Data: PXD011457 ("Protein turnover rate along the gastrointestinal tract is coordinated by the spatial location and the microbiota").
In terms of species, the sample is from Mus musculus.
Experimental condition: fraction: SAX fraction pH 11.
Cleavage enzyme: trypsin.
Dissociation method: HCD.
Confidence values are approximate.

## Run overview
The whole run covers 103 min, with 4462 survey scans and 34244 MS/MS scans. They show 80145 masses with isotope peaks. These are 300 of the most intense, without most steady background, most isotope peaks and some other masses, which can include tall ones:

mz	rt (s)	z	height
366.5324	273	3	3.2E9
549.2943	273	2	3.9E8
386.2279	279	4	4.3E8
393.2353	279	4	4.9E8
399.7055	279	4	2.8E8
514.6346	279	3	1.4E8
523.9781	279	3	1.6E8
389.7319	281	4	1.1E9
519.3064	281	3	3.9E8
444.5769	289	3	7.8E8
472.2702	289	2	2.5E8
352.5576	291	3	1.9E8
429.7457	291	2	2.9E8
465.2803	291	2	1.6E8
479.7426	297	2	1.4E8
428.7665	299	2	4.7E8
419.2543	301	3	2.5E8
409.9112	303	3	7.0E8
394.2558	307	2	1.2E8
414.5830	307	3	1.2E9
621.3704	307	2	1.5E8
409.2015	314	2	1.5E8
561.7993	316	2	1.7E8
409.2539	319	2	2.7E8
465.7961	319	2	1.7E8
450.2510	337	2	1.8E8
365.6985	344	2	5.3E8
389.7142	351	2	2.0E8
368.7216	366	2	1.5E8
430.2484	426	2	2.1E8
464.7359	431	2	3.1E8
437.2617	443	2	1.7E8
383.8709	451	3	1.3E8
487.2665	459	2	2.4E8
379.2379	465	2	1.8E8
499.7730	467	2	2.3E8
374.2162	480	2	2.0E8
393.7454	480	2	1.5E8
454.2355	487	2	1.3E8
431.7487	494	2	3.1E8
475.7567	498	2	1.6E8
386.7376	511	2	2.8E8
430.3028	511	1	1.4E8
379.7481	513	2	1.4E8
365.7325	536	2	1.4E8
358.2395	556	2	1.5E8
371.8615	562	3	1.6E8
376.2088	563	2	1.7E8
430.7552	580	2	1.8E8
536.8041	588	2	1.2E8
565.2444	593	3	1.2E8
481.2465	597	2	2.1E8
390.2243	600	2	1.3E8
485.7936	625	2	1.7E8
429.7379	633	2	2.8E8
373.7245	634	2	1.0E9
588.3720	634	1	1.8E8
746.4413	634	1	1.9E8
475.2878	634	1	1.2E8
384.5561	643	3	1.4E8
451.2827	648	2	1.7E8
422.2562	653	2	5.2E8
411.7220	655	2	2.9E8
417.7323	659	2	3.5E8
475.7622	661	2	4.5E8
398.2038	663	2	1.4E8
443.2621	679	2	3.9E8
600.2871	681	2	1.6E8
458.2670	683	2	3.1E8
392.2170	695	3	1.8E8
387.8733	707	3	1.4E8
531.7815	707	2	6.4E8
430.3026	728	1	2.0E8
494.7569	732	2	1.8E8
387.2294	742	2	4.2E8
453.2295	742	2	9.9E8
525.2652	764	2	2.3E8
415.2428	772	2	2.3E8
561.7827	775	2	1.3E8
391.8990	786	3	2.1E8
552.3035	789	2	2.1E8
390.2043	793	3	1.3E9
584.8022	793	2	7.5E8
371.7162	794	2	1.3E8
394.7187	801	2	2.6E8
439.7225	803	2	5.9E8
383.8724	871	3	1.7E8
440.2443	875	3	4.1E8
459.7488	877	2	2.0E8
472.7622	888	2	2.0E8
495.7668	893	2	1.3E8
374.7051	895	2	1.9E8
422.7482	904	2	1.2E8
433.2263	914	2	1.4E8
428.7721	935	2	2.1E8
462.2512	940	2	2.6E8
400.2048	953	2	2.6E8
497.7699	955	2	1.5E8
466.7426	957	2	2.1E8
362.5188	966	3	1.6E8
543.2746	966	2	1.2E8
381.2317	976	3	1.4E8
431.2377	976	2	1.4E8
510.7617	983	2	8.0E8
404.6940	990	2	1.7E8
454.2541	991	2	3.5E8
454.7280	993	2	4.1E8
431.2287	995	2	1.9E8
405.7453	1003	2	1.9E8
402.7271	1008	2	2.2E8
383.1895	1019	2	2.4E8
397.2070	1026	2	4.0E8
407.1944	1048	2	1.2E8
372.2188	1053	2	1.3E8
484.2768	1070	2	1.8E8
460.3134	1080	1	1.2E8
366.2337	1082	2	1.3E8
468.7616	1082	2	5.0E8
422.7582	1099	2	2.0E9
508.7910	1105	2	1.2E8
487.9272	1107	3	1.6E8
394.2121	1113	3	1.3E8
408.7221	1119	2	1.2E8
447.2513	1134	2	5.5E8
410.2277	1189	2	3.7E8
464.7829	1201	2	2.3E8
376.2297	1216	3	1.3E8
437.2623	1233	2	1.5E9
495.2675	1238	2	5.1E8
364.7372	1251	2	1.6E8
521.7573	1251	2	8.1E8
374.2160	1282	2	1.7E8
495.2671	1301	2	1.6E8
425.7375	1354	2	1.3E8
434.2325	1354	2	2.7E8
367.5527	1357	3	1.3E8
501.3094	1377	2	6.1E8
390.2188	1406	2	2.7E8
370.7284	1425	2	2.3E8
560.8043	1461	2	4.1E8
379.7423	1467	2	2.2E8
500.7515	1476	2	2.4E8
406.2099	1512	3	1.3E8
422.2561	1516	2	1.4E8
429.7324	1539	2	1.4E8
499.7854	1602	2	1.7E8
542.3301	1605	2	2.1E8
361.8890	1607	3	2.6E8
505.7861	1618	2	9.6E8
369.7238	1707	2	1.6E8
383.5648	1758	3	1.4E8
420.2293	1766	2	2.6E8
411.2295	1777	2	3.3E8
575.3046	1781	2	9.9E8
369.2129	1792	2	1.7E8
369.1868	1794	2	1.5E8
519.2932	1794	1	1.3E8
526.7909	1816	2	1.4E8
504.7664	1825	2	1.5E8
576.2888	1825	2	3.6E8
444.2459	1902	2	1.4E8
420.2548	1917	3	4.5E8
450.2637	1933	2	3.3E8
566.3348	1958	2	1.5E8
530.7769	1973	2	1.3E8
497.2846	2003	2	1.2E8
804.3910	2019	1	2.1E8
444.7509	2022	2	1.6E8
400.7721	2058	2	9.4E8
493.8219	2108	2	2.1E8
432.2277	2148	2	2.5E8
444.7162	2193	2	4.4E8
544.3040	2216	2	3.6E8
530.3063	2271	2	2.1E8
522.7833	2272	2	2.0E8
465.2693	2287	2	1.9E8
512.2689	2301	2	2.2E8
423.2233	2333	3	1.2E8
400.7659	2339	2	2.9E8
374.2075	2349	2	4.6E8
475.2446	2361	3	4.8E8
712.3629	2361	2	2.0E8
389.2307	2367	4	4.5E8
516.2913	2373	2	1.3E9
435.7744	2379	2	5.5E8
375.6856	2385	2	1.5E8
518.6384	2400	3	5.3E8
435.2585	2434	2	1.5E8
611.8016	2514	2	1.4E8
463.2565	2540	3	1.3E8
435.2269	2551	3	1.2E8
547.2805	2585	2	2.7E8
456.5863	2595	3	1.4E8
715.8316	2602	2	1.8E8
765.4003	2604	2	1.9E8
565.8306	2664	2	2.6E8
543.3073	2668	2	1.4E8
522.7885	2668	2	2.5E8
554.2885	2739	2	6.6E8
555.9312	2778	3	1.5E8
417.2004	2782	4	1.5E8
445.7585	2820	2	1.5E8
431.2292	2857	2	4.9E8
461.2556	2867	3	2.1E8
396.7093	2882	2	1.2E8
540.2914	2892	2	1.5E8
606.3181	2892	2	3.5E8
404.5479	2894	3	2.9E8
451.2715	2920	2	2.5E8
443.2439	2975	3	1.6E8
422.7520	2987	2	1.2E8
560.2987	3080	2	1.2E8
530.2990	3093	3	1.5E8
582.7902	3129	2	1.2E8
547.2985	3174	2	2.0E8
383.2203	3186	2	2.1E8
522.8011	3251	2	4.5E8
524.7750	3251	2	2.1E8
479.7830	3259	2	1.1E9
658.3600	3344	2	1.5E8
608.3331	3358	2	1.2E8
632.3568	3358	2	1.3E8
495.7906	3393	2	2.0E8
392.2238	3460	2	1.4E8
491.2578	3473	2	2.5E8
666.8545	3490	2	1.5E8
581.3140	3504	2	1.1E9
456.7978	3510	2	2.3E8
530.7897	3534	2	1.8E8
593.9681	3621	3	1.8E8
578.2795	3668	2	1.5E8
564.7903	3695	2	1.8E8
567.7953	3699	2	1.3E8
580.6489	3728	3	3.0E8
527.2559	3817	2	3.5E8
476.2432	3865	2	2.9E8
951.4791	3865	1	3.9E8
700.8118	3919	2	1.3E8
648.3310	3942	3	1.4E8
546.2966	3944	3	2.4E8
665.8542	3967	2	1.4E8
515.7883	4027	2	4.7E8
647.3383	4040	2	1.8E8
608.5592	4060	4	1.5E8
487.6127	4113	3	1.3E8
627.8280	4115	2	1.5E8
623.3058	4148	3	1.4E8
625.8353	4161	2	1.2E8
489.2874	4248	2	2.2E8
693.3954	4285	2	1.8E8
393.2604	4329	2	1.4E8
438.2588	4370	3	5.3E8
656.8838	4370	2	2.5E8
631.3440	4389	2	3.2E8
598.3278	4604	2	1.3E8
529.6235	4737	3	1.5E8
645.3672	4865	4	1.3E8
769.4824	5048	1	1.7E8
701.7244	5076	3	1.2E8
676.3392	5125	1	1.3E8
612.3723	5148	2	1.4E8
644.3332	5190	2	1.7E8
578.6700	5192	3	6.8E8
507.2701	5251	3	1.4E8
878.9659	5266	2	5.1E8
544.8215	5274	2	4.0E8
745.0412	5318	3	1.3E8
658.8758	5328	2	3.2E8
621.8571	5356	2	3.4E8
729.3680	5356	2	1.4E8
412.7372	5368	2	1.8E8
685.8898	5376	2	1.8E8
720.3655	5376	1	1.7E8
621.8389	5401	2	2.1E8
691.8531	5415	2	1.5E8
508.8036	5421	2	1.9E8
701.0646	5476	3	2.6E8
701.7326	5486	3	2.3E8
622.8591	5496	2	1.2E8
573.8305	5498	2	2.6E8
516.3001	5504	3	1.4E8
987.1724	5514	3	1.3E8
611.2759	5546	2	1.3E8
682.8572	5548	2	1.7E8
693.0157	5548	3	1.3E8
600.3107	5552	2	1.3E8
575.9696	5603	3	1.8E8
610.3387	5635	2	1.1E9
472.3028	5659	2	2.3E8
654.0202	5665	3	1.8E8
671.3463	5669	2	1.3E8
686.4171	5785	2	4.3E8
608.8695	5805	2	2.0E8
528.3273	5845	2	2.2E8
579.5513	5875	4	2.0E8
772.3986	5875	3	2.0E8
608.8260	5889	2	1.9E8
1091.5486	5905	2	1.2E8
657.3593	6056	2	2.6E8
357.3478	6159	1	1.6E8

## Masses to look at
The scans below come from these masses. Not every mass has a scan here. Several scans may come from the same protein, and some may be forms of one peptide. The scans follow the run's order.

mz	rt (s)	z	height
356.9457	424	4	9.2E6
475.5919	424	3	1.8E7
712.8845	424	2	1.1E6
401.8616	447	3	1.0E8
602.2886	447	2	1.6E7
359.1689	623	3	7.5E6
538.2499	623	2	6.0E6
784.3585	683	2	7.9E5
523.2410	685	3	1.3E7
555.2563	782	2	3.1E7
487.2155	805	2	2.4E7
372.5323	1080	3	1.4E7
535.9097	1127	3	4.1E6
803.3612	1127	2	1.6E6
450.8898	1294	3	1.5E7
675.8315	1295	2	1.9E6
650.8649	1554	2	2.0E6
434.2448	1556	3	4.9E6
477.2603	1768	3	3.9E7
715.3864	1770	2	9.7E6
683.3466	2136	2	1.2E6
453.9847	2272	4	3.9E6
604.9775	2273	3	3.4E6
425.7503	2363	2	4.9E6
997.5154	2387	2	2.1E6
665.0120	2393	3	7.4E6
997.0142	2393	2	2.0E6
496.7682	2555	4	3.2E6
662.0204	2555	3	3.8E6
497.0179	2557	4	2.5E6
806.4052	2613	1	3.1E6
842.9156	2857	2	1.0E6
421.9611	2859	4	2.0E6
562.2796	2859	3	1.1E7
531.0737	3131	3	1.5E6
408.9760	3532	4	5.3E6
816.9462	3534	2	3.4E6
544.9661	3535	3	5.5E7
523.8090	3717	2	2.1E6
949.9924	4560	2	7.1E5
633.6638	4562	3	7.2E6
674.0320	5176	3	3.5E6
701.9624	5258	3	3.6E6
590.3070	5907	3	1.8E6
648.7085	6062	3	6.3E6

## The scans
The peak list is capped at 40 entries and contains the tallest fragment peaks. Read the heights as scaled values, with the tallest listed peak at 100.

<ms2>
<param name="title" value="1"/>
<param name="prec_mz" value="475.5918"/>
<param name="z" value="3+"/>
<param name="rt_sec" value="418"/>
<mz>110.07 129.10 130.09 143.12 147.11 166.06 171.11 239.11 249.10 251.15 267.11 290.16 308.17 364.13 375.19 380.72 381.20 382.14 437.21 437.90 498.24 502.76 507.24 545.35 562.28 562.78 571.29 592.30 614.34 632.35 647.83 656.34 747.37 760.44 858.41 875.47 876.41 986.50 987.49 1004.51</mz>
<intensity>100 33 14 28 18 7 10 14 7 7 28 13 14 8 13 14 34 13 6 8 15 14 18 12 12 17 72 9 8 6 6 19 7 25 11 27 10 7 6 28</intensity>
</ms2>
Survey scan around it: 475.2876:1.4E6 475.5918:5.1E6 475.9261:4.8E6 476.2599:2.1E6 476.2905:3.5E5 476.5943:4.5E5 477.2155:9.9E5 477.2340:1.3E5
Peak identities:
| m/z | ion |
|---|---|
| 110.07 | immonium H |
| 129.10 | y1-H2O |
| 130.09 | y1-NH3 |
| 143.12 | a2 |
| 147.11 | y1 |
| 171.11 | b2 |
| 239.11 | HE-CO internal |
| 249.10 | HE-H2O internal |
| 251.15 | IH internal |
| 267.11 | HE internal |
| 308.17 | GIH internal |
| 364.13 | HED-H2O internal |
| 380.72 | y6²⁺ |
| 381.20 | y9³⁺ |
| 382.14 | HED internal |
| 437.21 | GIHE internal |
| 437.90 | y11³⁺ |
| 502.76 | y8²⁺ |
| 545.35 | y4 |
| 562.28 | y9-H2O²⁺ |
| 562.78 | y9-NH3²⁺ |
| 571.29 | y9²⁺ |
| 647.83 | y11-NH3²⁺ |
| 656.34 | y11²⁺ |
| 760.44 | y6 |
| 875.47 | y7 |
| 986.50 | y8-H2O |
| 987.49 | y8-NH3 |
| 1004.51 | y8 |
Top hit: LGIHEDSQNRKK (firm)

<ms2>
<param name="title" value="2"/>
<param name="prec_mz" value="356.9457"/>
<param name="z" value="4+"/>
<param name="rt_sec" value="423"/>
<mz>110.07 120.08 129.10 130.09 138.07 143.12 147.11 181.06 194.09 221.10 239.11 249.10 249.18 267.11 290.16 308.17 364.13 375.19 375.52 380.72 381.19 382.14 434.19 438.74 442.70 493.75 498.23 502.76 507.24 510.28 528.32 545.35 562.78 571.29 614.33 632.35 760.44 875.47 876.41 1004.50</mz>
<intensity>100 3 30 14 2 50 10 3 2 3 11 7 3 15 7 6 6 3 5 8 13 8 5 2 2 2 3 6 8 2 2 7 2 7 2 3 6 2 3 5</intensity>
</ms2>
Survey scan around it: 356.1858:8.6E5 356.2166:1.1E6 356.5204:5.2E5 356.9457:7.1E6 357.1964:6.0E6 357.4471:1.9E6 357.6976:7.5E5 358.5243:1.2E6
Same neutral mass as scan 1, in a different charge state and at about the same time. The peaks in common include that scan's y4, y6, y6²⁺, y7, y8, y8²⁺, y9²⁺ and y9³⁺.
Peak identities:
| m/z | ion |
|---|---|
| 110.07 | immonium H |
| 129.10 | y1-H2O |
| 130.09 | y1-NH3 |
| 143.12 | a2 |
| 147.11 | y1 |
| 239.11 | HE-CO internal |
| 249.10 | HE-H2O internal |
| 267.11 | HE internal |
| 308.17 | GIH internal |
| 364.13 | HED-H2O internal |
| 380.72 | y6²⁺ |
| 381.19 | y9³⁺ |
| 382.14 | HED internal |
| 493.75 | y8-H2O²⁺ |
| 502.76 | y8²⁺ |
| 528.32 | y4-NH3 |
| 545.35 | y4 |
| 571.29 | y9²⁺ |
| 760.44 | y6 |
| 875.47 | y7 |
| 1004.50 | y8 |
Top hit: LGIHEDSQNRKK (firm)

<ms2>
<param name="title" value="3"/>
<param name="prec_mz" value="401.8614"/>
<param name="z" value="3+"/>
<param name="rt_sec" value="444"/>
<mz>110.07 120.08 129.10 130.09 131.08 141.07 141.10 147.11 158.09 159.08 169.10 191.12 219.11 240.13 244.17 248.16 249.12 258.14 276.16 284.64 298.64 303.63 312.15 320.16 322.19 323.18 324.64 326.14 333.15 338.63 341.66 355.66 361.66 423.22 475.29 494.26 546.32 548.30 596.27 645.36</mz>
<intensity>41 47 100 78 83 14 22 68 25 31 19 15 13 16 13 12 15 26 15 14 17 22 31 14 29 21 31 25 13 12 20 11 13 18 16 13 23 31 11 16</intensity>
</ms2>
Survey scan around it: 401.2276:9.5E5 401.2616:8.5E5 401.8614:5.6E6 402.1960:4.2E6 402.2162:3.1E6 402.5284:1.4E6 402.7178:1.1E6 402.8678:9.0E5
Peak identities:
| m/z | ion |
|---|---|
| 110.07 | immonium H |
| 120.08 | immonium F |
| 129.10 | y1-H2O |
| 130.09 | y1-NH3 |
| 147.11 | y1 |
| 158.09 | a2 |
| 258.14 | y2-H2O |
| 276.16 | y2 |
| 355.66 | b6²⁺ |
| 423.22 | y3 |
| 494.26 | y4 |
Top hit: NAARC(cam)HAFEK (good)

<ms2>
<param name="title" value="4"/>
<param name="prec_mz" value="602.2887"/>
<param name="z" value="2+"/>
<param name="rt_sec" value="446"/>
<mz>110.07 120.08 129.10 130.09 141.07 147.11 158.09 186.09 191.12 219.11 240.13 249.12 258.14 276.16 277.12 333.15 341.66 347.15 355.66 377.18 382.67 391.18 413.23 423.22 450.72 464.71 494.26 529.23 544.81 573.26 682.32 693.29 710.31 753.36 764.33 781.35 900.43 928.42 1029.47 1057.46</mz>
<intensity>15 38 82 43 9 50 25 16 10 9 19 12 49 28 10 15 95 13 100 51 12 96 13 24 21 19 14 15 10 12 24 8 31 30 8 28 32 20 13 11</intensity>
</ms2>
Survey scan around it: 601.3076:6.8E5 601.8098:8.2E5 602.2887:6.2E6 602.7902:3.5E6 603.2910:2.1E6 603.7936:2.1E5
Same neutral mass as scan 3, at another charge and at about the same time. Recurring here: scan 3's b6²⁺, y1, y2, y3 and y4.
Peak identities:
| m/z | ion |
|---|---|
| 110.07 | immonium H |
| 120.08 | immonium F |
| 129.10 | y1-H2O |
| 130.09 | y1-NH3 |
| 147.11 | y1 |
| 158.09 | a2 |
| 186.09 | b2 |
| 191.12 | AF-CO internal |
| 219.11 | AF internal |
| 249.12 | FE-CO internal |
| 258.14 | y2-H2O |
| 276.16 | y2 |
| 277.12 | FE internal |
| 347.15 | b6-NH3²⁺ |
| 355.66 | b6²⁺ |
| 382.67 | b7-NH3²⁺ |
| 391.18 | b7²⁺ |
| 413.23 | b4 |
| 423.22 | y3 |
| 464.71 | b8²⁺ |
| 494.26 | y4 |
| 529.23 | b9²⁺ |
| 573.26 | b5 |
| 682.32 | a6 |
| 693.29 | b6-NH3 |
| 710.31 | b6 |
| 753.36 | a7 |
| 764.33 | b7-NH3 |
| 781.35 | b7 |
| 900.43 | a8 |
| 928.42 | b8 |
| 1029.47 | a9 |
| 1057.46 | b9 |
Top hit: NAARC(cam)HAFEK (firm)

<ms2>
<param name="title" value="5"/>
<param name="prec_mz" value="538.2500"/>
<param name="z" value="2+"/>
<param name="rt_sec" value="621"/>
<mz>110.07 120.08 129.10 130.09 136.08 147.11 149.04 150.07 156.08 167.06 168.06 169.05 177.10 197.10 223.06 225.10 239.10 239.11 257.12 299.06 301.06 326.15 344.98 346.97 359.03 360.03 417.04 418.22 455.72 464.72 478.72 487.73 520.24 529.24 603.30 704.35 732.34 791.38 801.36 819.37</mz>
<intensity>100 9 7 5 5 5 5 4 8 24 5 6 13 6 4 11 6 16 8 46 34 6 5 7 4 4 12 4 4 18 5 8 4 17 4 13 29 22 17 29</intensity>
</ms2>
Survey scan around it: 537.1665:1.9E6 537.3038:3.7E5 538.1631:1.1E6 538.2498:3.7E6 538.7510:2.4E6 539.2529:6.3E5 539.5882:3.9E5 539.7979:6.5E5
Peak identities:
| m/z | ion |
|---|---|
| 110.07 | immonium H |
| 120.08 | immonium F |
| 177.10 | a2 |
| 197.10 | SH-CO internal |
| 225.10 | SH internal |
| 239.11 | y2-H2O |
| 257.12 | y2 |
| 326.15 | y3-H2O |
| 418.22 | b4 |
| 478.72 | b10²⁺ |
| 529.24 | prec-H2O²⁺ |
| 603.30 | b7 |
| 704.35 | a8 |
| 732.34 | b8 |
| 791.38 | a9 |
| 801.36 | b9-H2O |
| 819.37 | b9 |
Top hit: GFGRGGAESHT (firm)

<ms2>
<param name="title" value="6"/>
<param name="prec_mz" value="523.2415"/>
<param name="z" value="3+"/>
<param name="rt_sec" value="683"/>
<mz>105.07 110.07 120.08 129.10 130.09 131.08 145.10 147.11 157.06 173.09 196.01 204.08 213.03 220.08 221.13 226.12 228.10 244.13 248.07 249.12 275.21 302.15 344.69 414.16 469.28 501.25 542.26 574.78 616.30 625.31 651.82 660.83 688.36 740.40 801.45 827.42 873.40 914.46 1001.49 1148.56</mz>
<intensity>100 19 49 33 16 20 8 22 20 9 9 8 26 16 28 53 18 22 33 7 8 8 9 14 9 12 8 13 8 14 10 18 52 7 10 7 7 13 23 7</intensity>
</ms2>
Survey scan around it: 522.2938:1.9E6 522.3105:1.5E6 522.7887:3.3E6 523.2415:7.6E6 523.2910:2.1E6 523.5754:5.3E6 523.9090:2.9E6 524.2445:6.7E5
Peak identities:
| m/z | ion |
|---|---|
| 110.07 | immonium H |
| 120.08 | immonium F |
| 129.10 | y1-H2O |
| 130.09 | y1-NH3 |
| 147.11 | y1 |
| 220.08 | a2 |
| 248.07 | b2 |
| 501.25 | y8²⁺ |
| 574.78 | y9²⁺ |
| 616.30 | y10-H2O²⁺ |
| 625.31 | y10²⁺ |
| 651.82 | y11-H2O²⁺ |
| 660.83 | y11²⁺ |
| 740.40 | y5 |
| 827.42 | y6 |
| 914.46 | y7 |
| 1001.49 | y8 |
| 1148.56 | y9 |
Top hit: SC(cam)ATFSSSHRYHK (firm)

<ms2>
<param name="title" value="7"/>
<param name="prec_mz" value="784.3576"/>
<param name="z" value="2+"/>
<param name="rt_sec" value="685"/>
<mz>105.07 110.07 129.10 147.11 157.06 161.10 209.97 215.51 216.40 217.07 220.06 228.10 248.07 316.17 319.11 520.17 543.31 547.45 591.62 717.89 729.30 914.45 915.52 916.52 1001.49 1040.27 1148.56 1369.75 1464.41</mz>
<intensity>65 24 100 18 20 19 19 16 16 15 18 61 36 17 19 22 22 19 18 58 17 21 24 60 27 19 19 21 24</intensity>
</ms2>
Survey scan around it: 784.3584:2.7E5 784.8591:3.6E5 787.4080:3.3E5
The same neutral mass as scan 6, in a different charge state and at about the same time. Recurring here: scan 6's b2, y1, y7, y8 and y9.
Peak identities:
| m/z | ion |
|---|---|
| 110.07 | immonium H |
| 129.10 | y1-H2O |
| 147.11 | y1 |
| 248.07 | b2 |
| 319.11 | b3 |
| 914.45 | y7 |
| 1001.49 | y8 |
| 1148.56 | y9 |
Top hit: SC(cam)ATFSSSHRYHK (firm)

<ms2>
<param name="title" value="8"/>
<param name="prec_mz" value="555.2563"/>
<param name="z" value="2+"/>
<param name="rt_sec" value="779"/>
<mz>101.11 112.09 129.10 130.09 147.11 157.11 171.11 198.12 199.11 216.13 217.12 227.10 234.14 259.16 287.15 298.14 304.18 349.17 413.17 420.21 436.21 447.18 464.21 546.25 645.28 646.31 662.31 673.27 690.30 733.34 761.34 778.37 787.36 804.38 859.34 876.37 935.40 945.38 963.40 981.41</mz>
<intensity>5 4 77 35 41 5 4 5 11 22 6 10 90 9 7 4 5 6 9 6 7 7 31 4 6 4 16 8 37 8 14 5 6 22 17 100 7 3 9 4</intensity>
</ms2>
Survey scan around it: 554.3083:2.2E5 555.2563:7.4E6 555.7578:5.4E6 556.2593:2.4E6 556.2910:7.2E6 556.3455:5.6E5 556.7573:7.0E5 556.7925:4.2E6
Peak identities:
| m/z | ion |
|---|---|
| 101.11 | immonium K |
| 112.09 | immonium R-NH3 |
| 129.10 | y1-H2O |
| 130.09 | y1-NH3 |
| 147.11 | y1 |
| 199.11 | PE-CO internal |
| 216.13 | y2-H2O |
| 217.12 | y2-NH3 |
| 227.10 | PE internal |
| 234.14 | y2 |
| 287.15 | b2-NH3 |
| 298.14 | PEA internal |
| 304.18 | b2 |
| 349.17 | y3 |
| 413.17 | PEAD internal |
| 420.21 | y4 |
| 436.21 | a3 |
| 447.18 | b3-NH3 |
| 464.21 | b3 |
| 546.25 | prec-H2O²⁺ |
| 646.31 | y6 |
| 662.31 | a5 |
| 673.27 | b5-NH3 |
| 690.30 | b5 |
| 733.34 | a6 |
| 761.34 | b6 |
| 859.34 | b7-NH3 |
| 876.37 | b7 |
| 935.40 | a8 |
| 945.38 | b8-H2O |
| 963.40 | b8 |
Top hit: RFC(cam)PEADSK (firm)

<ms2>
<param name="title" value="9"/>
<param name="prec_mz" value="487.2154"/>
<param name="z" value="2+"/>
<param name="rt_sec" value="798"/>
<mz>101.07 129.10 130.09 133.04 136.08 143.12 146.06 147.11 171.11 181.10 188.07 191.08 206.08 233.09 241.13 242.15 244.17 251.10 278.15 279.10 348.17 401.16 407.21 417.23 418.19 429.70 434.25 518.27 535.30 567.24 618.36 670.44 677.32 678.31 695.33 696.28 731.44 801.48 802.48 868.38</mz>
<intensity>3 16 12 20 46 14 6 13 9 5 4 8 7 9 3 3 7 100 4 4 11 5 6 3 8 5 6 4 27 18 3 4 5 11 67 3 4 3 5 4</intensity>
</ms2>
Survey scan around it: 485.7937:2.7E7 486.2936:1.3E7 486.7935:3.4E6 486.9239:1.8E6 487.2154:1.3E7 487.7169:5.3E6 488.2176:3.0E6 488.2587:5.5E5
Peak identities:
| m/z | ion |
|---|---|
| 129.10 | y1-H2O |
| 130.09 | y1-NH3 |
| 133.04 | immonium C(cam) |
| 136.08 | immonium Y |
| 147.11 | y1 |
| 251.10 | a2 |
| 278.15 | y2 |
| 279.10 | b2 |
| 348.17 | y5²⁺ |
| 417.23 | y3-NH3 |
| 418.19 | C(cam)TR internal |
| 429.70 | y6²⁺ |
| 434.25 | y3 |
| 518.27 | y4-NH3 |
| 535.30 | y4 |
| 677.32 | y5-H2O |
| 678.31 | y5-NH3 |
| 695.33 | y5 |
| 696.28 | b5 |
Top hit: DYC(cam)TRMK (firm)

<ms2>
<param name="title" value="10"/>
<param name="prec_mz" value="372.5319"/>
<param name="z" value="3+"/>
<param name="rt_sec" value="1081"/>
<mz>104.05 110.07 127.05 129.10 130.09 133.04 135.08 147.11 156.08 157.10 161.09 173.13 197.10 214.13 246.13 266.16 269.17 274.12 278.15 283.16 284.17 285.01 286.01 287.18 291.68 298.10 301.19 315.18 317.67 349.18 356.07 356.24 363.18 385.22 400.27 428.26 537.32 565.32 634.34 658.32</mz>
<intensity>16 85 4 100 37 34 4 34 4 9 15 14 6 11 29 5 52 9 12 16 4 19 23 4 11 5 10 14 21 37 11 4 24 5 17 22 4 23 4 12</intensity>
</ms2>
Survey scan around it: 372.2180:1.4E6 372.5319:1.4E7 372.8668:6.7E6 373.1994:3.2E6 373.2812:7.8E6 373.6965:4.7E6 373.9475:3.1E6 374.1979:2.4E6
Peak identities:
| m/z | ion |
|---|---|
| 104.05 | immonium M |
| 110.07 | immonium H |
| 129.10 | y1-H2O |
| 130.09 | y1-NH3 |
| 133.04 | immonium C(cam) |
| 147.11 | y1 |
| 197.10 | b2-NH3 |
| 214.13 | b2 |
| 278.15 | y2 |
| 283.16 | b5²⁺ |
| 287.18 | a3 |
| 315.18 | b3 |
| 363.18 | b6²⁺ |
| 400.27 | a4 |
| 428.26 | b4 |
| 537.32 | a5 |
| 565.32 | b5 |
Top hit: GRTLHC(cam)LMK (firm)

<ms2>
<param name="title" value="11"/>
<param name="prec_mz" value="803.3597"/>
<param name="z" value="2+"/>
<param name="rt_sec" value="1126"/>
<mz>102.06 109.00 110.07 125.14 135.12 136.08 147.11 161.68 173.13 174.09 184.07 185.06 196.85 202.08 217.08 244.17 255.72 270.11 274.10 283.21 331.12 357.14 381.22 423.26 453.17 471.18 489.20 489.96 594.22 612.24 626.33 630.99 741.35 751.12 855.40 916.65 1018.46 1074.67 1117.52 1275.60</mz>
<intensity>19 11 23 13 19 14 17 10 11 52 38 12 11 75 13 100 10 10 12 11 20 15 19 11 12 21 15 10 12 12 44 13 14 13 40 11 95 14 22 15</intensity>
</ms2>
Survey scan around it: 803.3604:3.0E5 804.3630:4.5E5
Peak identities:
| m/z | ion |
|---|---|
| 102.06 | immonium E |
| 110.07 | immonium H |
| 136.08 | immonium Y |
| 147.11 | y1 |
| 174.09 | a2 |
| 184.07 | b2-H2O |
| 185.06 | b2-NH3 |
| 202.08 | b2 |
| 217.08 | SE internal |
| 244.17 | y2 |
| 274.10 | SEG internal |
| 331.12 | b3 |
| 381.22 | y3 |
| 471.18 | b5-H2O |
| 489.20 | b5 |
| 626.33 | y6 |
| 741.35 | y7 |
| 855.40 | y8 |
| 1018.46 | y9 |
| 1117.52 | y10 |
| 1275.60 | y12 |
Top hit: NSEGTVYNDGTSHPK (firm)

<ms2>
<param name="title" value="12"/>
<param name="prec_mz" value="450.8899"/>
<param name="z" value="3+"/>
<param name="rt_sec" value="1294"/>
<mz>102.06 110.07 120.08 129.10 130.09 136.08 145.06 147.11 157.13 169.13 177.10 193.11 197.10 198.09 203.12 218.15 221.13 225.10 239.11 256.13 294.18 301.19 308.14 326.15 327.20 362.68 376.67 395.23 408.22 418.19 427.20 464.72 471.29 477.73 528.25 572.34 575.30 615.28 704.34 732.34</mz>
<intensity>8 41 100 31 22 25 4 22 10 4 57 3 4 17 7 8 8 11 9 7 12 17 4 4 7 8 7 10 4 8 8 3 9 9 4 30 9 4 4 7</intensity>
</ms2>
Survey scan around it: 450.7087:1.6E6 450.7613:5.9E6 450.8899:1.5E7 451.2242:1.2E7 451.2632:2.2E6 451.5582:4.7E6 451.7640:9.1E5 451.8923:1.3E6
Peak identities:
| m/z | ion |
|---|---|
| 102.06 | immonium E |
| 110.07 | immonium H |
| 120.08 | immonium F |
| 129.10 | y1-H2O |
| 130.09 | y1-NH3 |
| 147.11 | y1 |
| 177.10 | a2 |
| 197.10 | SH-CO internal |
| 225.10 | SH internal |
| 239.11 | HT internal |
| 294.18 | y2 |
| 308.14 | SHT-H2O internal |
| 326.15 | SHT internal |
| 395.23 | y3 |
| 704.34 | a8 |
| 732.34 | b8 |
Top hit: GFGRGGAESHTFK (good)

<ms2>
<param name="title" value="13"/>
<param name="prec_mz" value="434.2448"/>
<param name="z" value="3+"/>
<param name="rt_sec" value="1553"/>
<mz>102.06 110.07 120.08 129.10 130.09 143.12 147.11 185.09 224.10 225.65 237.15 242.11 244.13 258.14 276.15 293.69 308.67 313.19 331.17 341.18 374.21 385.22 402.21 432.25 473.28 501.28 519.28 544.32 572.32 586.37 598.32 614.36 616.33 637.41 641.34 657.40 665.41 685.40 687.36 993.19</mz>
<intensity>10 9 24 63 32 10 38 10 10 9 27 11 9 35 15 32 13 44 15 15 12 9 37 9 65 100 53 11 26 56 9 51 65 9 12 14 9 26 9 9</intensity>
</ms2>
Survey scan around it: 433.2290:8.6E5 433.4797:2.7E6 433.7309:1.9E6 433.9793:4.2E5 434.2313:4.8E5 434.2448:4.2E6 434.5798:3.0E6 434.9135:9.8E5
Peak identities:
| m/z | ion |
|---|---|
| 102.06 | immonium E |
| 129.10 | y1-H2O |
| 130.09 | y1-NH3 |
| 147.11 | y1 |
| 185.09 | PS internal |
| 224.10 | PSG-H2O internal |
| 242.11 | PSG internal |
| 244.13 | SGV internal |
| 258.14 | y2-H2O |
| 276.15 | y2 |
| 308.67 | y6²⁺ |
| 331.17 | b3 |
| 341.18 | PSGV internal |
| 374.21 | a4 |
| 402.21 | b4 |
| 432.25 | y4 |
| 473.28 | a5 |
| 501.28 | b5 |
| 519.28 | y5 |
| 586.37 | a6 |
| 598.32 | y6-H2O |
| 614.36 | b6 |
| 616.33 | y6 |
| 657.40 | a7 |
| 685.40 | b7 |
| 687.36 | y7 |
Top hit: SSRAVIAPSGVEK (firm)

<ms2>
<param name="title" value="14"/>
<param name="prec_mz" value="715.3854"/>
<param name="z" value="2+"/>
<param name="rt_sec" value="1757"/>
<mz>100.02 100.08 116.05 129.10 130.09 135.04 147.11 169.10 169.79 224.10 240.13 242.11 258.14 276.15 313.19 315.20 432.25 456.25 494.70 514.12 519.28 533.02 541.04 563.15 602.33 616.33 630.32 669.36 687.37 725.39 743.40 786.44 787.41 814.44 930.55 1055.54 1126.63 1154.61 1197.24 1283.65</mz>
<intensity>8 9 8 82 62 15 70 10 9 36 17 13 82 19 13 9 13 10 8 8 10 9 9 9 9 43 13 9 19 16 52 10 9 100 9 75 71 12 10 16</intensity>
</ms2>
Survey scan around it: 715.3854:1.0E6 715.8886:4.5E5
Compared with scan 13, the neutral mass is about 129.04 Da heavier. Shared peaks include scan 13's y1, y2, y4, y5, y6 and y7. Shifted by that mass: that scan's b5 to 630.32 (b6 here), b6 to 743.40 (b7 here), b7 to 814.44 (b8 here).
Peak identities:
| m/z | ion |
|---|---|
| 129.10 | y1-H2O |
| 130.09 | y1-NH3 |
| 147.11 | y1 |
| 169.10 | AP internal |
| 224.10 | PSG-H2O internal |
| 242.11 | PSG internal |
| 258.14 | y2-H2O |
| 276.15 | y2 |
| 432.25 | y4 |
| 456.25 | b9²⁺ |
| 519.28 | y5 |
| 616.33 | y6 |
| 630.32 | b6 |
| 669.36 | y7-H2O |
| 687.37 | y7 |
| 725.39 | b7-H2O |
| 743.40 | b7 |
| 786.44 | a8 |
| 814.44 | b8 |
| 1055.54 | b11 |
| 1126.63 | a12 |
| 1154.61 | b12 |
| 1283.65 | b13 |
Top hit: ESSRAVIAPSGVEK (firm)

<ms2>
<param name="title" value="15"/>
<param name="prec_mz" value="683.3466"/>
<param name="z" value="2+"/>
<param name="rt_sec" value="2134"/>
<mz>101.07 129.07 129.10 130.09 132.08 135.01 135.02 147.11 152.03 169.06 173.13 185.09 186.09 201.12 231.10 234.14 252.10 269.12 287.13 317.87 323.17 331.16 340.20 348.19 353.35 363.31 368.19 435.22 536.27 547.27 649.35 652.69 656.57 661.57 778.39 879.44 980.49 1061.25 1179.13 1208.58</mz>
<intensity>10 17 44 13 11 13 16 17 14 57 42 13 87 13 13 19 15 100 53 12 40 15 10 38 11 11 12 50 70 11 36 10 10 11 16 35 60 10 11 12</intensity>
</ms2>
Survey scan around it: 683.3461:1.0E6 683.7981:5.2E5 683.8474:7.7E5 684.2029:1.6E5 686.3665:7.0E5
Peak identities:
| m/z | ion |
|---|---|
| 101.07 | immonium Q |
| 129.10 | y1-H2O |
| 130.09 | y1-NH3 |
| 147.11 | y1 |
| 169.06 | b2-NH3 |
| 173.13 | TV-CO internal |
| 186.09 | b2 |
| 201.12 | TV internal |
| 231.10 | TE internal |
| 234.14 | y2 |
| 269.12 | b3-H2O |
| 287.13 | b3 |
| 331.16 | y3-NH3 |
| 348.19 | y3 |
| 368.19 | b4-H2O |
| 435.22 | y4 |
| 536.27 | y5 |
| 649.35 | y6 |
| 778.39 | y7 |
| 879.44 | y8 |
| 980.49 | y9 |
Top hit: GQTVTTEITSNSK (firm)

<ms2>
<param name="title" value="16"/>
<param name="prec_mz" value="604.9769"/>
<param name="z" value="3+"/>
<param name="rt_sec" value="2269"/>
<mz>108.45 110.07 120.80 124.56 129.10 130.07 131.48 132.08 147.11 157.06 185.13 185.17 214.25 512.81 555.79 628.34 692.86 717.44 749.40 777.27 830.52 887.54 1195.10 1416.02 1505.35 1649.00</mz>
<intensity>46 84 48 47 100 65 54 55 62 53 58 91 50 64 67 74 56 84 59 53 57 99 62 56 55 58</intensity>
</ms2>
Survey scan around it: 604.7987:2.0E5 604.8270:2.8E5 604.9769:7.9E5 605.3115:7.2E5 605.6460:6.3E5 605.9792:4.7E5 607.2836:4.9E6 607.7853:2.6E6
Peak identities:
| m/z | ion |
|---|---|
| 110.07 | immonium H |
| 129.10 | y1-H2O |
| 147.11 | y1 |
| 512.81 | y10²⁺ |
| 628.34 | y12²⁺ |
| 692.86 | y13²⁺ |
| 717.44 | y7 |
| 749.40 | y14²⁺ |
| 830.52 | y8 |
| 887.54 | y9 |
Top hit: EWIEC(cam)AHGIGGTRAKK (firm)

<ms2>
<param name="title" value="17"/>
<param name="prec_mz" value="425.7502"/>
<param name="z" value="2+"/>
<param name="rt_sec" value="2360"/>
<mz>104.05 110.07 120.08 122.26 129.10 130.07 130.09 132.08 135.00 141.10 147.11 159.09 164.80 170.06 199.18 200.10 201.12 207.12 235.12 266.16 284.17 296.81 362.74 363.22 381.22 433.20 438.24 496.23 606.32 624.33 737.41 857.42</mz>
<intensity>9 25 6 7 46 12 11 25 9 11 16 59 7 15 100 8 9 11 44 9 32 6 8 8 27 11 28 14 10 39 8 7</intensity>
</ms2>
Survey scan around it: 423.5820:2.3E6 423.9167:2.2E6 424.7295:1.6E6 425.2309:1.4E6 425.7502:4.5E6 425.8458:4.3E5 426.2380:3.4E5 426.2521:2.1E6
Peak identities:
| m/z | ion |
|---|---|
| 110.07 | immonium H |
| 129.10 | y1-H2O |
| 130.09 | y1-NH3 |
| 147.11 | y1 |
| 159.09 | immonium W |
| 199.18 | a2 |
| 207.12 | PH-CO internal |
| 235.12 | PH internal |
| 266.16 | y2-H2O |
| 284.17 | y2 |
| 363.22 | y3-H2O |
| 381.22 | y3 |
| 438.24 | y4 |
| 624.33 | y5 |
| 737.41 | y6 |
Top hit: LIWGPHK (firm)

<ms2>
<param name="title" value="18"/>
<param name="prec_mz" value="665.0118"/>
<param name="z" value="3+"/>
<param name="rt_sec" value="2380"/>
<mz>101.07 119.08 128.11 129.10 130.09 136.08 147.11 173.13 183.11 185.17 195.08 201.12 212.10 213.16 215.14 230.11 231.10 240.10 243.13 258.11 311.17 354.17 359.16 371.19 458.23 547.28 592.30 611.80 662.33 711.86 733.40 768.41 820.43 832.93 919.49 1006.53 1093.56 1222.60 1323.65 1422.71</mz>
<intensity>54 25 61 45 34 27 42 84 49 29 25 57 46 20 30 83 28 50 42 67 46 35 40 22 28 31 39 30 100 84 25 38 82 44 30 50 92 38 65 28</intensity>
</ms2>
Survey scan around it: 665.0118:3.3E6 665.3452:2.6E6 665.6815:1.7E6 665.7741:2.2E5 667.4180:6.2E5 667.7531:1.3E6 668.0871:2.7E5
Peak identities:
| m/z | ion |
|---|---|
| 101.07 | immonium Q |
| 129.10 | y1-H2O |
| 130.09 | y1-NH3 |
| 147.11 | y1 |
| 173.13 | a2 |
| 183.11 | b2-H2O |
| 185.17 | IV-CO internal |
| 201.12 | b2 |
| 212.10 | TQ-H2O internal |
| 213.16 | IV internal |
| 215.14 | EI-CO internal |
| 230.11 | TQ internal |
| 231.10 | TE internal |
| 240.10 | QE-H2O internal |
| 243.13 | EI internal |
| 258.11 | QE internal |
| 311.17 | b3-H2O |
| 359.16 | TQE internal |
| 371.19 | QEI internal |
| 458.23 | b4 |
| 547.28 | y10²⁺ |
| 611.80 | y11²⁺ |
| 662.33 | y12²⁺ |
| 711.86 | y13²⁺ |
| 733.40 | y6 |
| 768.41 | y14²⁺ |
| 820.43 | y7 |
| 832.93 | y15²⁺ |
| 919.49 | y8 |
| 1006.53 | y9 |
| 1093.56 | y10 |
| 1222.60 | y11 |
| 1323.65 | y12 |
| 1422.71 | y13 |
Top hit: VTQEIVTESSVSSRQSQK (firm)

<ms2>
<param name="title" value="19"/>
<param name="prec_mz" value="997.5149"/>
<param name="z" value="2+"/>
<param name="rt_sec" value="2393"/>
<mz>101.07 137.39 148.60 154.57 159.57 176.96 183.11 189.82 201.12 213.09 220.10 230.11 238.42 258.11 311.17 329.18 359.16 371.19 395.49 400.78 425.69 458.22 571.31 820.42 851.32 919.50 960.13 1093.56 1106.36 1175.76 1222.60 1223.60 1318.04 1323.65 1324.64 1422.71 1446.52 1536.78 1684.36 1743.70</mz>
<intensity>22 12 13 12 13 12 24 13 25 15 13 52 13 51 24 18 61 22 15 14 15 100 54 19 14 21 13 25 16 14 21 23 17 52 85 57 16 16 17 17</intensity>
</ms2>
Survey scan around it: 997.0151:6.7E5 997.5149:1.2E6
Peak identities:
| m/z | ion |
|---|---|
| 101.07 | immonium Q |
| 183.11 | b2-H2O |
| 201.12 | b2 |
| 230.11 | TQ internal |
| 258.11 | QE internal |
| 311.17 | b3-H2O |
| 329.18 | b3 |
| 359.16 | TQE internal |
| 371.19 | QEI internal |
| 458.22 | b4 |
| 571.31 | b5 |
| 820.42 | y7 |
| 919.50 | y8 |
| 1093.56 | y10 |
| 1222.60 | y11 |
| 1223.60 | y11 isotope |
| 1323.65 | y12 |
| 1324.64 | y12 isotope |
| 1422.71 | y13 |
Top hit: VTQEIVTESSVSSRQSQK picked at isotope +1 (firm)

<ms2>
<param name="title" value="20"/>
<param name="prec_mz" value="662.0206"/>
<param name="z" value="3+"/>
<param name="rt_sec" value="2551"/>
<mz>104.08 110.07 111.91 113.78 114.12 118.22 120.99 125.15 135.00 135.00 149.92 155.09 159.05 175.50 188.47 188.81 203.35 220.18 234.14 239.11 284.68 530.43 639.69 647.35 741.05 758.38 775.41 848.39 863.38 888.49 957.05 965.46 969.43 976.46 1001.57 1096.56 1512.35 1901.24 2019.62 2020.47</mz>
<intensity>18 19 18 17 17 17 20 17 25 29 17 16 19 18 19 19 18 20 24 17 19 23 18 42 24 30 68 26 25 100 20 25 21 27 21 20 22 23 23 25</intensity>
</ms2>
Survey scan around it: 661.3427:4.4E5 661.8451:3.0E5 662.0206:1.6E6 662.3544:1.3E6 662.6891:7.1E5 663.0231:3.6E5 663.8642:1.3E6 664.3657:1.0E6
Peak identities:
| m/z | ion |
|---|---|
| 110.07 | immonium H |
| 647.35 | y5 |
| 758.38 | y6-NH3 |
| 775.41 | y6 |
| 888.49 | y7 |
| 965.46 | b9-H2O |
| 1001.57 | y8 |
| 1096.56 | b10 |
Top hit: ITHQESTSVLLQQSERK (good)

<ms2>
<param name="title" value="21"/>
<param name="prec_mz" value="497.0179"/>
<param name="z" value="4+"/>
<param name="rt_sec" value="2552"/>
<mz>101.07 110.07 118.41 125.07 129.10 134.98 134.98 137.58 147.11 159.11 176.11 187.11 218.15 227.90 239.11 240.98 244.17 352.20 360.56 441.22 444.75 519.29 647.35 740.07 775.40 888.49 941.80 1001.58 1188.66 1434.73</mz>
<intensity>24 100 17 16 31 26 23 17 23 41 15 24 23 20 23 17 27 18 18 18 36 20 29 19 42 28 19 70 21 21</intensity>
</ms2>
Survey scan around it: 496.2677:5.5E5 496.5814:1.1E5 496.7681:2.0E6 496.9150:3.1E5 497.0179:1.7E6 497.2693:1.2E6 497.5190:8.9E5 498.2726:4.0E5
Peak identities:
| m/z | ion |
|---|---|
| 101.07 | immonium Q |
| 110.07 | immonium H |
| 129.10 | y1-H2O |
| 147.11 | y1 |
| 159.11 | SV-CO internal |
| 187.11 | SV internal |
| 239.11 | TH internal |
| 352.20 | b3 |
| 444.75 | y7²⁺ |
| 519.29 | y4 |
| 647.35 | y5 |
| 775.40 | y6 |
| 888.49 | y7 |
| 1001.58 | y8 |
Top hit: ITHQESTSVLLQQSERK picked at isotope +1 (good)

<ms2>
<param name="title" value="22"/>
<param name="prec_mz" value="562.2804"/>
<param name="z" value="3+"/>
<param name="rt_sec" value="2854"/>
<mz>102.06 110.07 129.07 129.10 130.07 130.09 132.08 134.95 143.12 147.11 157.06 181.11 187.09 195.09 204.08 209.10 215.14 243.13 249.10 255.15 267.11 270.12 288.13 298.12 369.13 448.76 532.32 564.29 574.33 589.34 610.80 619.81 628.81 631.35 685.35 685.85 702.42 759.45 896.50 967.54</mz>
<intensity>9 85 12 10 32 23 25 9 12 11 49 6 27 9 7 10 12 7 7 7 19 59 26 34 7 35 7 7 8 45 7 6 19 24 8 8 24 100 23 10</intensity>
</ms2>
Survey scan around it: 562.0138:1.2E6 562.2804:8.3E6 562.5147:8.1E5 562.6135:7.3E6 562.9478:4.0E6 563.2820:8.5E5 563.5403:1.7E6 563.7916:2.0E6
Relative to scan 16, the neutral mass is about 128.09 Da lighter. Recurring here: that scan's y1. Shifted by that mass, divided by the ion's charge: scan 16's y7 to 589.34 (y6 here), y8 to 702.42 (y7 here), y9 to 759.45 (y8 here), y10²⁺ to 448.76 (y9²⁺ here), y12²⁺ to 564.29 (y11²⁺ here).
Peak identities:
| m/z | ion |
|---|---|
| 102.06 | a1 |
| 110.07 | immonium H |
| 129.10 | y1-H2O |
| 130.09 | y1-NH3 |
| 147.11 | y1 |
| 181.11 | AH-CO internal |
| 195.09 | HG internal |
| 209.10 | AH internal |
| 215.14 | IE-CO internal |
| 243.13 | IE internal |
| 288.13 | a2 |
| 298.12 | b2-H2O |
| 369.13 | C(cam)AH internal |
| 448.76 | y9²⁺ |
| 532.32 | y5 |
| 564.29 | y11²⁺ |
| 589.34 | y6 |
| 619.81 | y12-H2O²⁺ |
| 628.81 | y12²⁺ |
| 685.35 | y13²⁺ |
| 685.85 | y13²⁺ isotope |
| 702.42 | y7 |
| 759.45 | y8 |
| 896.50 | y9 |
| 967.54 | y10 |
Top hit: EWIEC(cam)AHGIGGTRAK (firm)

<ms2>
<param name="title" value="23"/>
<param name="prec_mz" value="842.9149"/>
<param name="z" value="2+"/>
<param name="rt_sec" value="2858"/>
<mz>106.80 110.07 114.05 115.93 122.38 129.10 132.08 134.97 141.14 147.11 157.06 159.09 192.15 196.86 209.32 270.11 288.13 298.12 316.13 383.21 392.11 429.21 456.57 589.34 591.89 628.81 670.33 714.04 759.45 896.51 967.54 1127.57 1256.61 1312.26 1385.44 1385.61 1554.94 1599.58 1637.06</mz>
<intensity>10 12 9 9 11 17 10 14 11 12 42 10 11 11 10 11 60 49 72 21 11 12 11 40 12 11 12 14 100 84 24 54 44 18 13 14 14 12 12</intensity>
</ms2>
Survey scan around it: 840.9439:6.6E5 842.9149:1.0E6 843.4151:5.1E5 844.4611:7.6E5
Same neutral mass as scan 22, in a different charge state and at about the same time. Shared peaks include scan 22's y1, y6, y8, y9, y10 and y12²⁺.
Peak identities:
| m/z | ion |
|---|---|
| 110.07 | immonium H |
| 129.10 | y1-H2O |
| 147.11 | y1 |
| 159.09 | immonium W |
| 288.13 | a2 |
| 298.12 | b2-H2O |
| 316.13 | b2 |
| 429.21 | b3 |
| 589.34 | y6 |
| 628.81 | y12²⁺ |
| 759.45 | y8 |
| 896.51 | y9 |
| 967.54 | y10 |
| 1127.57 | y11 |
| 1256.61 | y12 |
Top hit: EWIEC(cam)AHGIGGTRAK (firm)

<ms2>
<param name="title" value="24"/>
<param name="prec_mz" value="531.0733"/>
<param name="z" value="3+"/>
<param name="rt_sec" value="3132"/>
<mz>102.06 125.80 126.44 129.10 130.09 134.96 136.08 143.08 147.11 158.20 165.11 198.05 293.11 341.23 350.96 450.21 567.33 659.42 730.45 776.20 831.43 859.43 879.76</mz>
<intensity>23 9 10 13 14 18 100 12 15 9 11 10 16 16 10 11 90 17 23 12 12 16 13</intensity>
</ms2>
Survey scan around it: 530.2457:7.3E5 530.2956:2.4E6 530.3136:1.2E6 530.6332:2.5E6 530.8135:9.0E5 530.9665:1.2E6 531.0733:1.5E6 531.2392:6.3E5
Peak identities: nothing assigned
Top hit: unidentified
Some peaks fit a peptide that may have been co-isolated: RLAPEYEAAATRLK, charge 3, m/z 530.30; its peaks: y1 147.11, b3 341.23, b5 567.33, y6 659.42, y7 730.45, b7 859.43

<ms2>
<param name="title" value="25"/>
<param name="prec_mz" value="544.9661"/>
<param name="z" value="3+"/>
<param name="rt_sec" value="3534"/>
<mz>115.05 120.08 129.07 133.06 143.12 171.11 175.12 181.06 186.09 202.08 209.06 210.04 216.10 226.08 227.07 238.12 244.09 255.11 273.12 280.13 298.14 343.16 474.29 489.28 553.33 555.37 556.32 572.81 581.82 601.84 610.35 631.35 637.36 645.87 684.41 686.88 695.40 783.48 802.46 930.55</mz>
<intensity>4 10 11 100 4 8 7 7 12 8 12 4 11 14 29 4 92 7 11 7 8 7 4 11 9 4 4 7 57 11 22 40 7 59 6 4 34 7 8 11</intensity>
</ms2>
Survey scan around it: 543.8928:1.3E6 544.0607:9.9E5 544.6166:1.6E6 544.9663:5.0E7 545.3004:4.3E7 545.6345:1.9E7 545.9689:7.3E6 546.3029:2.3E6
Peak identities:
| m/z | ion |
|---|---|
| 120.08 | immonium F |
| 143.12 | VA-CO internal |
| 171.11 | VA internal |
| 186.09 | AN internal |
| 202.08 | NS internal |
| 216.10 | a2 |
| 226.08 | b2-H2O |
| 227.07 | b2-NH3 |
| 244.09 | b2 |
| 255.11 | ANS-H2O internal |
| 273.12 | ANS internal |
| 343.16 | b3 |
| 474.29 | y7²⁺ |
| 553.33 | y9²⁺ |
| 555.37 | y4-NH3 |
| 601.84 | y10-NH3²⁺ |
| 610.35 | y10²⁺ |
| 637.36 | y11-NH3²⁺ |
| 645.87 | y11²⁺ |
| 684.41 | y5-NH3 |
| 695.40 | y12²⁺ |
| 783.48 | y6-NH3 |
| 930.55 | y7-NH3 |
Top hit: DQVANSAFVERLRK (good)

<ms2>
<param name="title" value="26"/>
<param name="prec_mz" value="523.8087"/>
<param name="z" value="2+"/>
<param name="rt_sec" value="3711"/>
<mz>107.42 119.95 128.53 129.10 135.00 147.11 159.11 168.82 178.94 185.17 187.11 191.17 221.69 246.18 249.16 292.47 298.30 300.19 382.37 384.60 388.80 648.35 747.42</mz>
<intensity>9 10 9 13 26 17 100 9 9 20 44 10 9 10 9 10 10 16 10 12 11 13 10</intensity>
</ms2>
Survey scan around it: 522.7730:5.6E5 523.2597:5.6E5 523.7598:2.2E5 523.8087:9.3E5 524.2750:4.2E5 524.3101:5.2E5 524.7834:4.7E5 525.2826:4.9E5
Peak identities:
| m/z | ion |
|---|---|
| 129.10 | y1-H2O |
| 147.11 | y1 |
| 159.11 | a2 |
| 187.11 | b2 |
| 246.18 | y2 |
| 300.19 | b3 |
| 648.35 | y6 |
| 747.42 | y7 |
Top hit: SVLVSVSEVK (firm)

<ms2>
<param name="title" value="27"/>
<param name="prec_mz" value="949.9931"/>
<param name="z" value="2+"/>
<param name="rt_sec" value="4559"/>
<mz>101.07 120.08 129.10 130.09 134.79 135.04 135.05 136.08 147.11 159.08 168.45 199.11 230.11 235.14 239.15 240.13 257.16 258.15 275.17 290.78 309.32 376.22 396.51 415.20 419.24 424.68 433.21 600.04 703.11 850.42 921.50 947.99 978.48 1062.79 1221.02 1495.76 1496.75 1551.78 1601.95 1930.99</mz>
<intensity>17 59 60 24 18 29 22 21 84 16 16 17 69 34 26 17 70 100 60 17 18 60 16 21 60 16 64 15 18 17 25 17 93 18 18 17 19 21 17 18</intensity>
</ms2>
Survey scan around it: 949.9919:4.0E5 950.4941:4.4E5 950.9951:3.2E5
Peak identities:
| m/z | ion |
|---|---|
| 101.07 | immonium Q |
| 120.08 | immonium F |
| 129.10 | y1-H2O |
| 130.09 | y1-NH3 |
| 136.08 | immonium Y |
| 147.11 | y1 |
| 199.11 | PT internal |
| 230.11 | TQ internal |
| 235.14 | a2 |
| 257.16 | y2-H2O |
| 258.15 | y2-NH3 |
| 275.17 | y2 |
| 376.22 | y3 |
| 419.24 | b3 |
| 433.21 | PTFS internal |
| 850.42 | b8 |
| 921.50 | y8 |
| 978.48 | b9 |
Top hit: YVRPGGGYQPTFSLTQK (good)

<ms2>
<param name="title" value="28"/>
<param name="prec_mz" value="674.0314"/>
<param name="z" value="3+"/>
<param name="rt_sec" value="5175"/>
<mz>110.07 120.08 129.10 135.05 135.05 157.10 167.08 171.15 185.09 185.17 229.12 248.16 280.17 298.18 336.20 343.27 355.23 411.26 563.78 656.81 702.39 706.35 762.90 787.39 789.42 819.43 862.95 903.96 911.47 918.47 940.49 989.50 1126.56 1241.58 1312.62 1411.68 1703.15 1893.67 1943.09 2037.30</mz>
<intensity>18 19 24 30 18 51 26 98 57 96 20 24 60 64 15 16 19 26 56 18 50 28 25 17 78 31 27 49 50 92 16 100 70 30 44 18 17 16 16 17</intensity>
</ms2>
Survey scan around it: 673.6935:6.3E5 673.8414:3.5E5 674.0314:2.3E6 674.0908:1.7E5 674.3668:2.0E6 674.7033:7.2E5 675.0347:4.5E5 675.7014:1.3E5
Peak identities:
| m/z | ion |
|---|---|
| 110.07 | immonium H |
| 157.10 | y2-H2O |
| 167.08 | PS-H2O internal |
| 171.15 | a2 |
| 185.09 | PS internal |
| 280.17 | PSL-H2O internal |
| 298.18 | PSL internal |
| 411.26 | PSLL internal |
| 563.78 | y12²⁺ |
| 656.81 | y14²⁺ |
| 702.39 | y8 |
| 706.35 | y15²⁺ |
| 762.90 | y16²⁺ |
| 789.42 | y9 |
| 819.43 | y17²⁺ |
| 862.95 | y18²⁺ |
| 911.47 | y19²⁺ |
| 918.47 | y10 |
| 989.50 | y11 |
| 1126.56 | y12 |
| 1241.58 | y13 |
| 1312.62 | y14 |
| 1411.68 | y15 |
Top hit: VVPSLLVADHAESSAVRGGVG (firm)

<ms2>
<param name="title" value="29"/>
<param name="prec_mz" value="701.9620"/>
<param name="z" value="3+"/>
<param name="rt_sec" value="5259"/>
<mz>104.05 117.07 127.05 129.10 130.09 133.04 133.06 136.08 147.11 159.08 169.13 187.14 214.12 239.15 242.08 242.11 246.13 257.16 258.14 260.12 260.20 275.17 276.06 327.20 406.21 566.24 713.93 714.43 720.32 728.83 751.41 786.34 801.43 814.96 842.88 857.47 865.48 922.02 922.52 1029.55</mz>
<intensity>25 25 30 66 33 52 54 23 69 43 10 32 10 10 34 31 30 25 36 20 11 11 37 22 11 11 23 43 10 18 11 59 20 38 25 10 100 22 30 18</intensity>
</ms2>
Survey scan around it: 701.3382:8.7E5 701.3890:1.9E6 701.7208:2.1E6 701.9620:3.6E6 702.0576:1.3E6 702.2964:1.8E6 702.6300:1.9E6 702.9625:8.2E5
Peak identities:
| m/z | ion |
|---|---|
| 104.05 | immonium M |
| 117.07 | a2 |
| 127.05 | b2-H2O |
| 129.10 | y1-H2O |
| 130.09 | y1-NH3 |
| 133.04 | immonium C(cam) |
| 147.11 | y1 |
| 242.08 | b3-H2O |
| 257.16 | y2-H2O |
| 258.14 | y2-NH3 |
| 275.17 | y2 |
| 406.21 | y3 |
| 566.24 | y4 |
| 720.32 | y11-NH3²⁺ |
| 728.83 | y11²⁺ |
| 786.34 | y12²⁺ |
| 842.88 | y13²⁺ |
Top hit: GSDC(cam)IDQFRAMQEC(cam)MQK (good)

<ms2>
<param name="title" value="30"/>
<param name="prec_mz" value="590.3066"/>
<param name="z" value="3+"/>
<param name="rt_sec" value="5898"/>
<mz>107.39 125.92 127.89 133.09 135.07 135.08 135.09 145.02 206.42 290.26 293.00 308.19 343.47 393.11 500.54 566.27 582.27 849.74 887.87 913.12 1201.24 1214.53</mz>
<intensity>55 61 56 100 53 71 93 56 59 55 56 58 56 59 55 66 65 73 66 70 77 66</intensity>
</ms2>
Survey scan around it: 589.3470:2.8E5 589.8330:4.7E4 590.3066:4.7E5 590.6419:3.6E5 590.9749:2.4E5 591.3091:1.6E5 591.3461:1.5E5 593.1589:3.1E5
Peak identities: nothing assigned
Top hit: unassigned

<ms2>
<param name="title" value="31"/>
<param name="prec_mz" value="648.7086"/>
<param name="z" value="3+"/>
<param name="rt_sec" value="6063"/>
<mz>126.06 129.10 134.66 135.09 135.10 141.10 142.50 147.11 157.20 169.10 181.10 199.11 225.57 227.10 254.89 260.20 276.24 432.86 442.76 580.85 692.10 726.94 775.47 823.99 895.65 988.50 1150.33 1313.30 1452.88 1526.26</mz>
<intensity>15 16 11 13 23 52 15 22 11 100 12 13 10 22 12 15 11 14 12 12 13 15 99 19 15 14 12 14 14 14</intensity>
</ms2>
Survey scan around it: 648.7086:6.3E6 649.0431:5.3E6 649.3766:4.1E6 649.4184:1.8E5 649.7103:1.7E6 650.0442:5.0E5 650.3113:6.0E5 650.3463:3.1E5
Peak identities:
| m/z | ion |
|---|---|
| 129.10 | y1-H2O |
| 141.10 | a2 |
| 147.11 | y1 |
| 169.10 | b2 |
| 199.11 | PE-CO internal |
| 227.10 | PE internal |
| 260.20 | y2 |
| 726.94 | y13²⁺ |
| 775.47 | y14²⁺ |
| 823.99 | y15²⁺ |
| 1452.88 | y13 |
Top hit: APEPPPALIVRNAVQMLK (good)

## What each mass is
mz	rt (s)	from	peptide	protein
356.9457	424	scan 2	LGIHEDSQNRKK	Hsp90aa1
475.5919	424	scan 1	LGIHEDSQNRKK	Hsp90aa1
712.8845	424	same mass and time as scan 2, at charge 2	LGIHEDSQNRKK	Hsp90aa1
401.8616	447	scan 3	NAARC(cam)HAFEK	Ndufs5
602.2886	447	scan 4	NAARC(cam)HAFEK	Ndufs5
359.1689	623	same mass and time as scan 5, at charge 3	GFGRGGAESHT	Crip1
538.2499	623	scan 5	GFGRGGAESHT	Crip1
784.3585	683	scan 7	SC(cam)ATFSSSHRYHK	Sec31a
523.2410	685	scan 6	SC(cam)ATFSSSHRYHK	Sec31a
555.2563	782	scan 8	RFC(cam)PEADSK	Glg1
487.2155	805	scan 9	DYC(cam)TRMK	Hsp90aa1
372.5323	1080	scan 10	GRTLHC(cam)LMK	Glg1
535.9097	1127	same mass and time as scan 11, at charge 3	NSEGTVYNDGTSHPK	Heph
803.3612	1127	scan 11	NSEGTVYNDGTSHPK	Heph
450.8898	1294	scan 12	GFGRGGAESHTFK	Crip1
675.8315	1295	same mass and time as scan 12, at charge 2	GFGRGGAESHTFK	Crip1
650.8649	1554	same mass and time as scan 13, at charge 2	SSRAVIAPSGVEK	Ndufb11
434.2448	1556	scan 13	SSRAVIAPSGVEK	Ndufb11
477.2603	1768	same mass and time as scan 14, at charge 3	ESSRAVIAPSGVEK	Ndufb11
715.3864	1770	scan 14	ESSRAVIAPSGVEK	Ndufb11
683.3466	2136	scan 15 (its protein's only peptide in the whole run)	GQTVTTEITSNSK	Muc4 (rests on one peptide)
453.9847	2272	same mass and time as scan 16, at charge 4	EWIEC(cam)AHGIGGTRAKK	Ndufs5
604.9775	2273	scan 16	EWIEC(cam)AHGIGGTRAKK	Ndufs5
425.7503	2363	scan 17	LIWGPHK	Sec31a
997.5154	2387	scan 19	VTQEIVTESSVSSRQSQK picked at isotope +1	Dsg2
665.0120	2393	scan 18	VTQEIVTESSVSSRQSQK	Dsg2
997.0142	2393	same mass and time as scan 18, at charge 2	VTQEIVTESSVSSRQSQK	Dsg2
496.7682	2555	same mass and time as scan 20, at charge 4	ITHQESTSVLLQQSERK	Dsg2
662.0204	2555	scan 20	ITHQESTSVLLQQSERK	Dsg2
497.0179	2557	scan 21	ITHQESTSVLLQQSERK picked at isotope +1	Dsg2
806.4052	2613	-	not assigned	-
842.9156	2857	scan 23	EWIEC(cam)AHGIGGTRAK	Ndufs5
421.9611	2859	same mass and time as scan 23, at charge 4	EWIEC(cam)AHGIGGTRAK	Ndufs5
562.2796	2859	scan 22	EWIEC(cam)AHGIGGTRAK	Ndufs5
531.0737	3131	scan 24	not assigned	-
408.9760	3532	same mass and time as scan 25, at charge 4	DQVANSAFVERLRK	Hsp90aa1
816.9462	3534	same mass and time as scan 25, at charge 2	DQVANSAFVERLRK	Hsp90aa1
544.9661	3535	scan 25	DQVANSAFVERLRK	Hsp90aa1
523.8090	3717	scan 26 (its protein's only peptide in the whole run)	SVLVSVSEVK	Trim16 (rests on one peptide)
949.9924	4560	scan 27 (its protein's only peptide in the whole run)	YVRPGGGYQPTFSLTQK	Gpx2 (rests on one peptide)
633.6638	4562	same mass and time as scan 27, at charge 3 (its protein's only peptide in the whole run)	YVRPGGGYQPTFSLTQK	Gpx2 (rests on one peptide)
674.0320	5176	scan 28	VVPSLLVADHAESSAVRGGVG	Dsg2
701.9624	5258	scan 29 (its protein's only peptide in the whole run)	GSDC(cam)IDQFRAMQEC(cam)MQK	Chchd4 (rests on one peptide)
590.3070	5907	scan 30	not assigned	-
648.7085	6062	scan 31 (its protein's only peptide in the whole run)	APEPPPALIVRNAVQMLK	Ythdc2 (rests on one peptide)

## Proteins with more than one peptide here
- Scans 1, 2, 9 and 25: 3 peptides of Heat shock protein HSP 90-alpha (Hsp90aa1, P07901). These scans cover residues 448-459, 480-486 and 501-514 of its 733 residues.
- Scans 3, 4, 16, 22 and 23: 3 peptides of NADH dehydrogenase [ubiquinone] iron-sulfur protein 5 (Ndufs5, Q99LY9). These scans cover residues 29-54 of its 106 residues.
- Scans 5 and 12: 2 peptides of Cysteine-rich protein 1 (Crip1, P63254). These scans cover residues 65-77 of its 77 residues.
- Scans 6, 7 and 17: 2 peptides of Protein transport protein Sec31A (Sec31a, Q3UPL0). These scans cover residues 59-78 of its 1230 residues.
- Scans 8 and 10: 2 peptides of Golgi apparatus protein 1 (Glg1, Q61543). These scans cover residues 455-463 and 886-894 of its 1175 residues.
- Scans 13 and 14: 2 peptides of NADH dehydrogenase [ubiquinone] 1 beta subcomplex subunit 11, mitochondrial (Ndufb11, O09111). These scans cover residues 30-43 of its 151 residues.
- Scans 18, 19, 20, 21 and 28: 3 peptides of Desmoglein-2 (Dsg2, O55111). These scans cover residues 551-567, 673-693 and 906-923 of its 1122 residues.